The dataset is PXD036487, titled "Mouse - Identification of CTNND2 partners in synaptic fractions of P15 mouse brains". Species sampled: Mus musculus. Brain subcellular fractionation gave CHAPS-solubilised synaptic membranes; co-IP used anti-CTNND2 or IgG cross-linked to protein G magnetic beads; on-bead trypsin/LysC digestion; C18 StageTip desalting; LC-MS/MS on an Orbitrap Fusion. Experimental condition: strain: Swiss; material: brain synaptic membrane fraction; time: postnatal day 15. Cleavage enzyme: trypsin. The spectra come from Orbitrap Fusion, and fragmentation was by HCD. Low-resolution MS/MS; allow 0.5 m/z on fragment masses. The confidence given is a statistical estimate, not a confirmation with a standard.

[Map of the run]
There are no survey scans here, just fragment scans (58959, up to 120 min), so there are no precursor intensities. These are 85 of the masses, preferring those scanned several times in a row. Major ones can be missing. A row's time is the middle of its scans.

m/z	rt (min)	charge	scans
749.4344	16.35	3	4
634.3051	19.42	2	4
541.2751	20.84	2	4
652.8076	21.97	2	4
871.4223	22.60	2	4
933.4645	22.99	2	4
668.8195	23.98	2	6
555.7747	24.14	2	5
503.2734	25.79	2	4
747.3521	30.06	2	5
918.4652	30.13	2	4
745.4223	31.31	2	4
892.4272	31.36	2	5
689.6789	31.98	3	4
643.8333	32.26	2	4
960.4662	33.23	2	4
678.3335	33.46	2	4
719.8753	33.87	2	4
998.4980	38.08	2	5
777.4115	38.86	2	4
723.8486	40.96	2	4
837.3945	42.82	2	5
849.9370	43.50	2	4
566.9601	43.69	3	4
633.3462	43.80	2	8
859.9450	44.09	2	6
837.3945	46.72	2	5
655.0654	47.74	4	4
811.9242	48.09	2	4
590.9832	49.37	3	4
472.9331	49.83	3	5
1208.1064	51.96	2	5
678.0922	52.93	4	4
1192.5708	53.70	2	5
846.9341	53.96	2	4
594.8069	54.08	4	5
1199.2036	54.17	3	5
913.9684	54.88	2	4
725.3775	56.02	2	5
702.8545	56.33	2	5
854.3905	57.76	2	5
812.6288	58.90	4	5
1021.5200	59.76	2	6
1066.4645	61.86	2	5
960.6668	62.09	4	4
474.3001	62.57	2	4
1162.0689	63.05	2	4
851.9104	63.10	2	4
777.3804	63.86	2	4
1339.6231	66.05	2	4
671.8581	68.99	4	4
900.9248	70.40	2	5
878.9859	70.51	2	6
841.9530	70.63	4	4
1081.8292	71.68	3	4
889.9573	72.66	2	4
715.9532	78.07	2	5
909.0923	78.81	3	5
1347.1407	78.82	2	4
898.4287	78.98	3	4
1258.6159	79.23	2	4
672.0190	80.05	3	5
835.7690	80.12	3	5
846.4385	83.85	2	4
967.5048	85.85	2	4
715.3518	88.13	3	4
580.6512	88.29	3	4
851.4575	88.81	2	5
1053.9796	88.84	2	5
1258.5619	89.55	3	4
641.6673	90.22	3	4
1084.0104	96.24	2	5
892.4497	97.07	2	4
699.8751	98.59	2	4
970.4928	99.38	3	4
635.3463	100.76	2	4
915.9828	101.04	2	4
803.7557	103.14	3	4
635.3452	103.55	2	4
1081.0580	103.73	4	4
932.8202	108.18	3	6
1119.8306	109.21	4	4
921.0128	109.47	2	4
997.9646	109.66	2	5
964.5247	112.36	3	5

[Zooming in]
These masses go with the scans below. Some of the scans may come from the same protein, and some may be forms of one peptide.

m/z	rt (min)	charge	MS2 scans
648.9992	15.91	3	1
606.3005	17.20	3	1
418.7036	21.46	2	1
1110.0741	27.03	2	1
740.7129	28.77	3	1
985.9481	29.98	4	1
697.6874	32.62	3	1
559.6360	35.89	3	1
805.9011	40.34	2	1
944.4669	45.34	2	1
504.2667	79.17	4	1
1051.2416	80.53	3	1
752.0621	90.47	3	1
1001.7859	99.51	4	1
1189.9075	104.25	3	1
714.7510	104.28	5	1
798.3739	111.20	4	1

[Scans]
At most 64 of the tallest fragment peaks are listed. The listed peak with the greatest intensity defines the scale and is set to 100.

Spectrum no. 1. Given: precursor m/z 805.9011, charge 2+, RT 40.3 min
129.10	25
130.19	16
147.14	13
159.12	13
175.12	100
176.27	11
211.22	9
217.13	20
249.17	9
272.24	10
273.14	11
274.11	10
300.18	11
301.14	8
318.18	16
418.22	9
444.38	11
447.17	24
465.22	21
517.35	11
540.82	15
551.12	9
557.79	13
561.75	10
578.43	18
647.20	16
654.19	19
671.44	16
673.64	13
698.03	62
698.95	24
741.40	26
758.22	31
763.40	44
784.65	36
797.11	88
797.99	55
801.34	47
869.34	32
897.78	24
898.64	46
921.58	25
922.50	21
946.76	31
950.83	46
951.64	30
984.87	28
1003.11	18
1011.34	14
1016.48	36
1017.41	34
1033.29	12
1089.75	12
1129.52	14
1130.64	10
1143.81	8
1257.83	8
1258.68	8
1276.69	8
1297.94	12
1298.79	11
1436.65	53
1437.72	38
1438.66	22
First choice: SETFIFQSPRQDR
ID confidence: near certain
Peaks accounted for: 175.12: y1+, 797.11: precursor-H2O++, 698.03: y11++, 1436.65: b12+, 1437.72: b12+ M+1, 758.22: y6+, 741.40: y6-NH3+, 447.17: b4-H2O+, 465.22: b4+, 217.13: b2+, 578.43: b5+, 318.18: b3+, 671.44: y5+, 1129.52: y9-NH3+, 1033.29: y8+, 273.14: y2-NH3+, 517.35: y8++, 300.18: b3-H2O+, 1130.64: y9-NH3+ M+1, 418.22: y3+, 1276.69: y10-NH3+

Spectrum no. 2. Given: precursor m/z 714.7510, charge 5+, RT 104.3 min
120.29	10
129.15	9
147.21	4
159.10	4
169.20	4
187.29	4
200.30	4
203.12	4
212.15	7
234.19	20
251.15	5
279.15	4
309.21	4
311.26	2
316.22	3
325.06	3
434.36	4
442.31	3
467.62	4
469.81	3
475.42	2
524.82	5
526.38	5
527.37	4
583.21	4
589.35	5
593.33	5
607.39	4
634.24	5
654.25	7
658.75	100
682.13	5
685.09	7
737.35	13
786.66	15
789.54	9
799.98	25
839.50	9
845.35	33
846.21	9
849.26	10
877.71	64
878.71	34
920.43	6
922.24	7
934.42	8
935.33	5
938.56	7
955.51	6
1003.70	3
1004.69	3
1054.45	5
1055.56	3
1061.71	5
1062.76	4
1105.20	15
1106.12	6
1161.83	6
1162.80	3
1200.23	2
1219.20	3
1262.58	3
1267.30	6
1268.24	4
First choice: FMVQTIFAPPNISDMEAVWKEAKPDELMDSK as its M+2 isotope
ID confidence: very likely
Peaks accounted for: 877.71: y23+++, 845.35: y22+++, 234.19: y2+, 1105.20: y19++, 737.35: y19+++, 120.29: imm(F), 129.15: y1-H2O+, 934.42: y8+, 920.43: b8-H2O+, 1267.30: y22++, 1161.83: y20++, 589.35: b5-H2O+, 935.33: y8+ M+1, 593.33: y5+, 251.15: a2+, 1061.71: y18++, 607.39: b5+, 159.10: imm(W), 279.15: b2+, 147.21: y1+, 1262.58: y11+

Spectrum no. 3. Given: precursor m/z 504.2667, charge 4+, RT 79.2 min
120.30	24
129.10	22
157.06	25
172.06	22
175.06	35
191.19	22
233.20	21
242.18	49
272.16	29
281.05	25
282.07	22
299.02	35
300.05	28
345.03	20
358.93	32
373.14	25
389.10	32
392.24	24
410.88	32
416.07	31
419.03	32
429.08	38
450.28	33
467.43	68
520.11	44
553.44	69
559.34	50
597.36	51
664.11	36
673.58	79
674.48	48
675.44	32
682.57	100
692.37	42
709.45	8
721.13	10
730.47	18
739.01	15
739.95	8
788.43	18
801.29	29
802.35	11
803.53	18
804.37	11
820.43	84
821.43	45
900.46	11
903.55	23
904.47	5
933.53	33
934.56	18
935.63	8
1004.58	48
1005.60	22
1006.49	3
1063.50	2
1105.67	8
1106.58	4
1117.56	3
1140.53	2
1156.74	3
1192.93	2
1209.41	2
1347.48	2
First choice: QLEPEFYTALFQEVGLK as its M+2 isotope
ID confidence: near certain
Peaks accounted for: 820.43: y7+, 673.58: y6+, 553.44: y10++, 467.43: y8++, 242.18: b2+, 1004.58: y9+, 933.53: y8+ or b16++, 450.28: b4-H2O+, 410.88: y7++, 1005.60: y9+ M+1, 129.10: y1-H2O+, 803.53: y7-NH3+, 804.37: y7-NH3+ M+1, 1105.67: y10+, 1106.58: y10+ M+1

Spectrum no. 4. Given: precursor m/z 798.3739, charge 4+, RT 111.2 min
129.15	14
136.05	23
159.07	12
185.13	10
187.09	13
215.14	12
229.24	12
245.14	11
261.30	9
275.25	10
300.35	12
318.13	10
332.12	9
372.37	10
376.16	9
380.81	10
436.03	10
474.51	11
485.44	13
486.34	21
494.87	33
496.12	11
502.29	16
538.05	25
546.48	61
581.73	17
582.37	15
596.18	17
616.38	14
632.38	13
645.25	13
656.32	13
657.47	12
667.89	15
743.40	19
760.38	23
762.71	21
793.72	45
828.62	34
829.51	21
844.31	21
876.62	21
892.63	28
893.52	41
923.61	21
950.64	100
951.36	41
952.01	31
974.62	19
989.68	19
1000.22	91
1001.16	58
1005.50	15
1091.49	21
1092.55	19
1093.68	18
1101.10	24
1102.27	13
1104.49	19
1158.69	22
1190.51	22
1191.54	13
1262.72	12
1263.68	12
First choice: QFNRDVLDCVVDEMDFSAMELDEALRK as its M+2 isotope
ID confidence: near certain
Peaks accounted for: 950.64: y16++, 1000.22: y17++, 546.48: b9++ or b4+, 793.72: precursor-H2O++++, 828.62: y14++, 494.87: b8++, 1101.10: y19++, 760.38: b6+, 1158.69: y20++, 1190.51: b10+, 1091.49: b9+, 844.31: y7+, 1104.49: y9+, 743.40: b6-NH3+, 616.38: y5+, 129.15: y1-H2O+, 645.25: b11++, 1191.54: b10+ M+1, 1262.72: y11+, 380.81: b6++

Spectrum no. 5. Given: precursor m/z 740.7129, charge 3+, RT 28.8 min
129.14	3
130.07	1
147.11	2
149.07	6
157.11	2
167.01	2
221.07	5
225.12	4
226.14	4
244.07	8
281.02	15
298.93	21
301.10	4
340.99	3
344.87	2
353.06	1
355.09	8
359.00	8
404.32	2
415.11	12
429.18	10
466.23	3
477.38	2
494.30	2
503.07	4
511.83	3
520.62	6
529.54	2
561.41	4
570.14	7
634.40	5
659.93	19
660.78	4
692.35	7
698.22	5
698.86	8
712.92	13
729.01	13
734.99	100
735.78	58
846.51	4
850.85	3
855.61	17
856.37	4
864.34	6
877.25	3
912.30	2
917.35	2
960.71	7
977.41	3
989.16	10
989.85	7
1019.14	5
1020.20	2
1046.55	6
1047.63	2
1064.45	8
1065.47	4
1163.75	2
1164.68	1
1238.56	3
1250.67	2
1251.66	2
First choice: QDGPLPKPHSVSLN[Deamidated]DTETRK
ID confidence: very likely
Peaks accounted for: 734.99: precursor-H2O+++, 659.93: y18+++, 855.61: y15++, 989.16: y18++, 1064.45: y9+, 244.07: b2+, 960.71: y17++, 864.34: y7+, 634.40: y5+, 1065.47: y9+ M+1, 301.10: b3+, 977.41: y8+, 129.14: y1-H2O+, 404.32: y3+, 1250.67: y11+, 147.11: y1+, 1251.66: y11+ M+1

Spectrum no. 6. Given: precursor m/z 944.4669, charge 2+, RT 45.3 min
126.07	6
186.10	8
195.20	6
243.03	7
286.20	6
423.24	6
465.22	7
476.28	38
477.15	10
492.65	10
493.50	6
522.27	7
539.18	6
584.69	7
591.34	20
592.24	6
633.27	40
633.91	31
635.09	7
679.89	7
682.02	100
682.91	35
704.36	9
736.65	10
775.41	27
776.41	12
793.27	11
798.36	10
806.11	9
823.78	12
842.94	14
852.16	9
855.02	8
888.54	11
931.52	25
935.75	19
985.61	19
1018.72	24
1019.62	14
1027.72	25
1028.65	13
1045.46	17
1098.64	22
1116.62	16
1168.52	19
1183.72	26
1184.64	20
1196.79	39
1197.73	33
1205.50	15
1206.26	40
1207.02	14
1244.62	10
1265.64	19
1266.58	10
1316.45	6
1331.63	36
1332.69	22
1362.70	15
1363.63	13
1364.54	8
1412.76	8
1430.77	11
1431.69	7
First choice: GQGAGSVSQANGVAIDPTMK
ID confidence: near certain
Peaks accounted for: 476.28: y4+, 1331.63: y13+, 775.41: y7+, 931.52: y9+, 1098.64: y11-H2O+, 1332.69: y13+ M+1, 591.34: y5+, 935.75: precursor-H2O++, 1045.46: y10+, 1116.62: y11+, 842.94: y18-H2O++, 776.41: y7+ M+1, 823.78: y17++, 1430.77: y14+, 1244.62: y12+, 477.15: y4+ M+1, 852.16: y18++, 704.36: y6+, 186.10: b2+, 1431.69: y14+ M+1, 243.03: b3+, 539.18: b7-H2O+, 286.20: a4+, 592.24: y5+ M+1

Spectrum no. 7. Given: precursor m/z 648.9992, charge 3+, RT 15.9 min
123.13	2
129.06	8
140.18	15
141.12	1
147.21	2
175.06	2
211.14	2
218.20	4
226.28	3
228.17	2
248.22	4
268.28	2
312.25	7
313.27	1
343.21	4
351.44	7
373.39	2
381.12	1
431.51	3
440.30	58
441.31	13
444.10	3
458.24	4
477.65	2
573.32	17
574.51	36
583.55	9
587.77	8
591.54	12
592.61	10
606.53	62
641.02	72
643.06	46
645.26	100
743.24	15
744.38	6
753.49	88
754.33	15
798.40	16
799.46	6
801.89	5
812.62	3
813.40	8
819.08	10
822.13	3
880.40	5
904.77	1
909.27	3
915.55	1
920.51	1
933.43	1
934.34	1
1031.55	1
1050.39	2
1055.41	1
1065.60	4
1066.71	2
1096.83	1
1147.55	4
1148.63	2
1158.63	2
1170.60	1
First choice: ARDTEPKPGLHGMDHRK
ID confidence: near certain
Peaks accounted for: 753.49: b14++, 440.30: y3+, 643.06: precursor-H2O+++, 574.51: y10++, 573.32: b5+, 798.40: b7+, 743.24: y6+, 441.31: y3+ M+1, 129.06: y1-H2O+, 799.46: b7+ M+1, 880.40: y7+, 801.89: y14++, 1147.55: y10+, 343.21: b3+, 1065.60: b10+, 822.13: b15++, 444.10: b4+, 147.21: y1+, 211.14: b2-NH3+, 1066.71: b10+ M+1, 228.17: b2+, 1148.63: y10+ M+1

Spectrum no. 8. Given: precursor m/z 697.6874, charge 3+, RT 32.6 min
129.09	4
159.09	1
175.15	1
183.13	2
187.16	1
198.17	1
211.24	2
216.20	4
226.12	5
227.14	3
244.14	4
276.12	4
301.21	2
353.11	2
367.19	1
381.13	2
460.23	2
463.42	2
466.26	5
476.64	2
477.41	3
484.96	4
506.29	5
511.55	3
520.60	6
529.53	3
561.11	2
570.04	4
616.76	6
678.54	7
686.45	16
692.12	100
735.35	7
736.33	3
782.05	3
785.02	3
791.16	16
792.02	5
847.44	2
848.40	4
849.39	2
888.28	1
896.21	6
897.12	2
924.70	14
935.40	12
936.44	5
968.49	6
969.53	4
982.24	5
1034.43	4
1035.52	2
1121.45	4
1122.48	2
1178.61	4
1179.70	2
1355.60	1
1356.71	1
Compared with scan 5, this peptide measures about 129.08 Da lighter. Recurring here: that scan's b2+. Shifted by that mass, divided by the ion's charge: that scan's y7+ to 735.35 (y6+ here), y8+ to 848.40 (y7+ here), y9+ to 935.40 (y8+ here), y11+ to 1121.45 (y10+ here), y15++ to 791.16 (y14++ here).
First choice: QDGPLPKPHSVSLNDTETR
ID confidence: near certain
Peaks accounted for: 692.12: precursor-H2O+++, 791.16: y14++, 924.70: y17++, 935.40: y8+, 678.54: y12++, 735.35: y6+, 616.76: y17+++, 896.21: y16++, 226.12: b2-H2O+, 936.44: y8+ M+1, 506.29: y4+, 982.24: y18++, 244.14: b2+, 1034.43: y9+, 1121.45: y10+, 216.20: a2+, 848.40: y7+, 276.12: y2+, 782.05: y14-H2O++, 1122.48: y10+ M+1, 1035.52: y9+ M+1, 849.39: y7+ M+1, 1355.60: y12+

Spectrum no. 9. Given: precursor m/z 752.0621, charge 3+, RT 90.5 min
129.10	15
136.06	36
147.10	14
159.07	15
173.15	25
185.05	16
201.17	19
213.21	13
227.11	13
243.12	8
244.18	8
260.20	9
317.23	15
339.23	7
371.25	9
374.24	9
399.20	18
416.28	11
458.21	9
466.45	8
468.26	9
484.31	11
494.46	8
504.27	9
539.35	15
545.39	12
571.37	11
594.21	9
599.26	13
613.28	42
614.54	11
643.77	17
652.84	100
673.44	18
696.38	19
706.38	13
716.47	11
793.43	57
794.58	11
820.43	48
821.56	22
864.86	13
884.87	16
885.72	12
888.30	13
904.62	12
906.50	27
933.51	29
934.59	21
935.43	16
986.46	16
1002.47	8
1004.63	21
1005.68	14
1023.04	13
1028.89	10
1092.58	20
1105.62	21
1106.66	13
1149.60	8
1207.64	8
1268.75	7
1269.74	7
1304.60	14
First choice: NKQLEPEFYTALFQEVGLK
ID confidence: near certain
Peaks accounted for: 820.43: y7+, 613.28: b5+, 136.06: imm(Y), 933.51: y8+, 1004.63: y9+, 934.59: y8+ M+1, 1105.62: y10+, 673.44: y6+, 399.20: y4-NH3+, 986.46: b8+, 317.23: y3+, 129.10: y1-H2O+, 159.07: y3++, 1005.68: y9+ M+1, 147.10: y1+, 1106.66: y10+ M+1, 545.39: y5+, 416.28: y4+, 484.31: b4+, 371.25: b3+, 260.20: y2+, 1149.60: b9+, 1268.75: y11+, 1269.74: y11+ M+1

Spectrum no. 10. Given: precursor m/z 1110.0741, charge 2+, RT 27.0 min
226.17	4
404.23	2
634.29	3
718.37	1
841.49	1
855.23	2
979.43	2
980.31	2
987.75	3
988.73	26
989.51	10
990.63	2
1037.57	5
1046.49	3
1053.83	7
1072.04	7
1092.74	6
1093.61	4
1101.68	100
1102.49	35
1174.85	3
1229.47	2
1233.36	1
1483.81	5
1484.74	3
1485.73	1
Against scan 5, this peptide measures about 0.98 Da lighter. The peaks in common include scan 5's y3+, y5+ and y18++.
First choice: QDGPLPKPHSVSLNDTETRK
ID confidence: very likely
Peaks accounted for: 988.73: y18++, 1483.81: y13+, 226.17: b2-H2O+, 1046.49: y9-NH3+, 634.29: y5+, 1484.74: y13+ M+1, 404.23: y3+, 979.43: y18-H2O++, 718.37: b7-H2O+

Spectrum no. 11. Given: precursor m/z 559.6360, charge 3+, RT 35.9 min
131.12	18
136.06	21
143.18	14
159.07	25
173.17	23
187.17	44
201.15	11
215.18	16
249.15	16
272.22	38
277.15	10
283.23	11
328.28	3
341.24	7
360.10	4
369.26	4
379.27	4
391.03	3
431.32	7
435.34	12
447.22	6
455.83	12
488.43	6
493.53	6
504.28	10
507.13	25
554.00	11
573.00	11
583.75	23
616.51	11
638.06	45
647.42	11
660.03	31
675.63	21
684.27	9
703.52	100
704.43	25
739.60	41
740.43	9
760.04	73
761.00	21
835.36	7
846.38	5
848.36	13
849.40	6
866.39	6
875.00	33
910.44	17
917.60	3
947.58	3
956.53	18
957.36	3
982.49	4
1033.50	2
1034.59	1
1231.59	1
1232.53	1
First choice: SALSSSLRDLSEAGKR
ID confidence: near certain
Peaks accounted for: 703.52: y13++, 760.04: y14++ or y7+, 272.22: b3+, 875.00: y8+, 660.03: y12++, 159.07: b2+, 616.51: y11++, 573.00: y10++, 647.42: y6+, 431.32: y4+, 360.10: y3+, 1231.59: y11+, 1232.53: y11+ M+1

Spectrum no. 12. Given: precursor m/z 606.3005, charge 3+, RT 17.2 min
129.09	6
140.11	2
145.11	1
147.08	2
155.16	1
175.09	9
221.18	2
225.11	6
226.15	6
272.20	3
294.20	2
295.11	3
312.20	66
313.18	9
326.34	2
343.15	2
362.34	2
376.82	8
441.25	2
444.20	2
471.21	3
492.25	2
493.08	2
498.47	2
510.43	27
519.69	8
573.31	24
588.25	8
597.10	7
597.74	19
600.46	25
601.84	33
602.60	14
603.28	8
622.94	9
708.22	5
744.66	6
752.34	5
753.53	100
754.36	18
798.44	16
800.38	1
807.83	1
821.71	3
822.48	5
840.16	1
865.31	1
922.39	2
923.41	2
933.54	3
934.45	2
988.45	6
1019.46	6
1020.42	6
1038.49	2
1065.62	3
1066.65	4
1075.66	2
Compared with scan 7, the neutral mass is about 128.10 Da lighter. Shared peaks include scan 7's b3+, b4+, b5+, b7+, b10+ and b14++. Moved by the same mass, divided by the ion's charge: that scan's y3+ to 312.20 (y2+ here), y7+ to 752.34 (y6+ here), y10+ to 1019.46 (y9+ here), y10++ to 510.43 (y9++ here).
First choice: ARDTEPKPGLHGMDHR
ID confidence: near certain
Peaks accounted for: 753.53: b14++, 312.20: y2+, 601.84: b11++, 510.43: y9++, 600.46: precursor-H2O+++, 573.31: b5+, 798.44: b7+, 622.94: y11++, 175.09: y1+, 376.82: y6++, 1019.46: y9+, 752.34: y6+, 1065.62: b10+, 295.11: y2-NH3+, 294.20: y2-H2O+, 343.15: b3+, 922.39: y8+, 444.20: b4+

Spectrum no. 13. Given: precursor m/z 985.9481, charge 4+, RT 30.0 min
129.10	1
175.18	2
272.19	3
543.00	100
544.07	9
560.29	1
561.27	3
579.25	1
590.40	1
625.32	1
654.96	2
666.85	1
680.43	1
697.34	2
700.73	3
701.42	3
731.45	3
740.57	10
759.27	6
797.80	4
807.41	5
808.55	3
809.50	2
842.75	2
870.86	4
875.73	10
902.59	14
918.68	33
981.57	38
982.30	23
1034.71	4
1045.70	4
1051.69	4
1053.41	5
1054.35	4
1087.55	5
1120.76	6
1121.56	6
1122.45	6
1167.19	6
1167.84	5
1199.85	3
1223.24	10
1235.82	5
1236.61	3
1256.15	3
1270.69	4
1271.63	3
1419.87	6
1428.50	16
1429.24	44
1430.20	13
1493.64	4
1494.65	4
First choice: LSLQHTQQNADGQEDGESERNSDGSGDPGRQLTGAER as its M+1 isotope
ID confidence: very likely
Peaks accounted for: 543.00: y10++, 981.57: precursor-H2O++++, 1428.50: b27++, 1121.56: b10+, 759.27: y22+++, 1167.19: y33+++, 1122.45: b10+ M+1, 1087.55: y31+++, 1034.71: b19++, 1493.64: y29-H2O++, 1199.85: y11+, 175.18: y1+, 579.25: b5+, 680.43: b6+

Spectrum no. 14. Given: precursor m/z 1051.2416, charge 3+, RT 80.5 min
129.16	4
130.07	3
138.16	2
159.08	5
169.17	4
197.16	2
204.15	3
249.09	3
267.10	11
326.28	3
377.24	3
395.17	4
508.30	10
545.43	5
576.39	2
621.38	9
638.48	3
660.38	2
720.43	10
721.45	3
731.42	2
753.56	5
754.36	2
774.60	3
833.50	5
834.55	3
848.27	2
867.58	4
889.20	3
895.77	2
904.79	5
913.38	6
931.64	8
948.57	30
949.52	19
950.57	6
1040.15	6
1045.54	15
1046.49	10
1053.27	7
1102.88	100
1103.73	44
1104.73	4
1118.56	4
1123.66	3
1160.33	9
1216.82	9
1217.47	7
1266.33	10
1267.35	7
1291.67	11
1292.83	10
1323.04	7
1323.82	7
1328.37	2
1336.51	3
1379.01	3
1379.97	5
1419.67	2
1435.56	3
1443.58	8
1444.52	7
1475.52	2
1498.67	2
First choice: HEQILVLDPPSDLKFKGPFTDVVTTNLK
ID confidence: near certain
Peaks accounted for: 1102.88: y20++, 948.57: b8+, 949.52: b8+ M+1, 1045.54: b9+, 1291.67: y12+, 267.10: b2+, 1046.49: b9+ M+1, 720.43: b6+, 1266.33: y23++, 508.30: b4+, 1292.83: y12+ M+1, 1160.33: y21++, 621.38: b5+, 1216.82: y22++, 833.50: b7+, 395.17: b3+, 129.16: y1-H2O+, 721.45: b6+ M+1, 377.24: b3-H2O+, 834.55: b7+ M+1, 249.09: b2-H2O+, 774.60: y7+, 1419.67: y13+, 576.39: y5+

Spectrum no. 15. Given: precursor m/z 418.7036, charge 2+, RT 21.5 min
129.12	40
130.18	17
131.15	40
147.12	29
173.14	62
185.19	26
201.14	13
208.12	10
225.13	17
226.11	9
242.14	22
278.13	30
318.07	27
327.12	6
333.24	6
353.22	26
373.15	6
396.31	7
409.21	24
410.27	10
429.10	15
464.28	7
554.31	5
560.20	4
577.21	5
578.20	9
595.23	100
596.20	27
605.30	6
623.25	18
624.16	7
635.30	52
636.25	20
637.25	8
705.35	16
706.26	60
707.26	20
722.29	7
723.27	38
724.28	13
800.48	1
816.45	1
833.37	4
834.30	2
First choice: LQGEMMK
ID confidence: very likely
Peaks accounted for: 595.23: y5+, 706.26: y6-NH3+, 129.12: y1-H2O+, 723.27: y6+, 278.13: y2+, 147.12: y1+, 596.20: y5+ M+1, 353.22: y6-H2O++, 409.21: y3+, 242.14: b2+, 707.26: y6-NH3+ M+1, 225.13: b2-NH3+, 705.35: y6-H2O+, 724.28: y6+ M+1, 578.20: y5-NH3+, 577.21: y5-H2O+

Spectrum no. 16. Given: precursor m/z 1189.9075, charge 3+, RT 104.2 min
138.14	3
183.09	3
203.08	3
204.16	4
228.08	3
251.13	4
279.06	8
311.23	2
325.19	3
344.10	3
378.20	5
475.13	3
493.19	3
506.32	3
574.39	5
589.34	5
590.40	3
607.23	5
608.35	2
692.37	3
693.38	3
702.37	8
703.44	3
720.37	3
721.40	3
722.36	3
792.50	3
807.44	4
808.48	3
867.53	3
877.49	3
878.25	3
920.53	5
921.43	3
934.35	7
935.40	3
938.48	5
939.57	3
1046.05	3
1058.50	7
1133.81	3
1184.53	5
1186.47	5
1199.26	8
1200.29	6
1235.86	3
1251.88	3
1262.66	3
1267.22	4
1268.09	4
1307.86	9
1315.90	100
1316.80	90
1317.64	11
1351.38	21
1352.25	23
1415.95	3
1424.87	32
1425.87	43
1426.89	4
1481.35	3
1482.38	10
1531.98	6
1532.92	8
First choice: FMVQTIFAPPNISDMEAVWKEAKPDELMDSK
ID confidence: very likely
Peaks accounted for: 1315.90: y23++, 1424.87: y25++, 1351.38: y24++, 279.06: b2+, 934.35: y8+, 607.23: b5+, 378.20: b3+, 251.13: a2+, 1267.22: y22++, 692.37: a6+, 1481.35: y26++, 720.37: b6+, 722.36: y6+, 1262.66: y11+, 506.32: b4+, 867.53: b7+, 935.40: y8+ M+1, 608.35: b5+ M+1

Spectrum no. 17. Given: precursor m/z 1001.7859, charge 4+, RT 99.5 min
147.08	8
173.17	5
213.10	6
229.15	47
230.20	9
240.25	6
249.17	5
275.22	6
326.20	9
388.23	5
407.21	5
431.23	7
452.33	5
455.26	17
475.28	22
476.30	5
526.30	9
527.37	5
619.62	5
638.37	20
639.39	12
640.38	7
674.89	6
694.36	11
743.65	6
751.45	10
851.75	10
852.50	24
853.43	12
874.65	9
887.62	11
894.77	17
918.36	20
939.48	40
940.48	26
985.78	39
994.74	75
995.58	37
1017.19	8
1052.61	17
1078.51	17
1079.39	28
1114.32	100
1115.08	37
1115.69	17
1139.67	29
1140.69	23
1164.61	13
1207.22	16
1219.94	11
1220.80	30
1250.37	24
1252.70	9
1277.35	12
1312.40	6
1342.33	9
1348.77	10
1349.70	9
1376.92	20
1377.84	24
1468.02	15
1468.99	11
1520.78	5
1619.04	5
First choice: LQEELERLHTVPEAQTLPAAPDLEALSLSTLYSIQK
ID confidence: near certain
Peaks accounted for: 1114.32: b20++, 994.74: b17++, 939.48: y8+, 985.78: b17-H2O++, 1139.67: y10+, 940.48: y8+ M+1, 852.50: y7+, 1140.69: y10+ M+1, 475.28: y4+, 1376.92: b25++, 638.37: y5+, 918.36: b25+++, 1052.61: y9+, 894.77: b24+++, 1078.51: b19++, 1468.02: b27-H2O++, 853.43: y7+ M+1, 887.62: b15++, 1219.94: b22++, 851.75: b23+++, 751.45: y6+, 1348.77: b11+, 1252.70: y11+, 1349.70: b11+ M+1, 147.08: y1+, 275.22: y2+, 674.89: b11++, 476.30: y4+ M+1, 388.23: y3+

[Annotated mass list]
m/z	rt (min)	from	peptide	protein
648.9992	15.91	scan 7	ARDTEPKPGLHGMDHRK	Iqsec1
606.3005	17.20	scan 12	ARDTEPKPGLHGMDHR	Iqsec1
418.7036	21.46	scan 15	LQGEMMK	Vapa
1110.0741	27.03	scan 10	QDGPLPKPHSVSLNDTETRK	Vapa
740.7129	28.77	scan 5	QDGPLPKPHSVSLN[Deamidated]DTETRK	Vapa
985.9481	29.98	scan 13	LSLQHTQQNADGQEDGESERNSDGSGDPGRQLTGAER as its M+1 isotope	Nos1ap
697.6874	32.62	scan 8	QDGPLPKPHSVSLNDTETR	Vapa
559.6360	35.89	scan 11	SALSSSLRDLSEAGKR	Iqsec1
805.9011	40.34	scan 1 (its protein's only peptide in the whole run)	SETFIFQSPRQDR	Ap3s1 (rests on one peptide)
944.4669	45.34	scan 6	GQGAGSVSQANGVAIDPTMK	Nos1
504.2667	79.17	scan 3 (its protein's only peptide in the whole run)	QLEPEFYTALFQEVGLK as its M+2 isotope	Ralgapb (rests on one peptide)
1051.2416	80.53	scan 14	HEQILVLDPPSDLKFKGPFTDVVTTNLK	Vapa
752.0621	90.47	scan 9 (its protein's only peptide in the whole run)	NKQLEPEFYTALFQEVGLK	Ralgapb (rests on one peptide)
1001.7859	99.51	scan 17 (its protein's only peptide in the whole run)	LQEELERLHTVPEAQTLPAAPDLEALSLSTLYSIQK	Unk (rests on one peptide)
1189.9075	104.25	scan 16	FMVQTIFAPPNISDMEAVWKEAKPDELMDSK	Vapa
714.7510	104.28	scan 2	FMVQTIFAPPNISDMEAVWKEAKPDELMDSK as its M+2 isotope	Vapa
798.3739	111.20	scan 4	QFNRDVLDCVVDEMDFSAMELDEALRK as its M+2 isotope	Iqsec1

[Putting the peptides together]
- Scans 2, 5, 8, 10, 14, 15 and 16: 5 peptides of Vesicle-associated membrane protein-associated protein A (Vapa, Q9WV55). These scans cover residues 11-38, 95-125, 155-174 and 182-188 of its 249 residues.
- Scans 3 and 9: 2 peptides of Ral GTPase-activating protein subunit beta (Ralgapb, Q8BQZ4). These scans cover residues 1462-1480 of its 1484 residues.
- Scans 4, 7, 11 and 12: 4 peptides of IQ motif and SEC7 domain-containing protein 1 (Iqsec1, Q8R0S2). These scans cover residues 274-290, 582-608 and 918-933 of its 961 residues.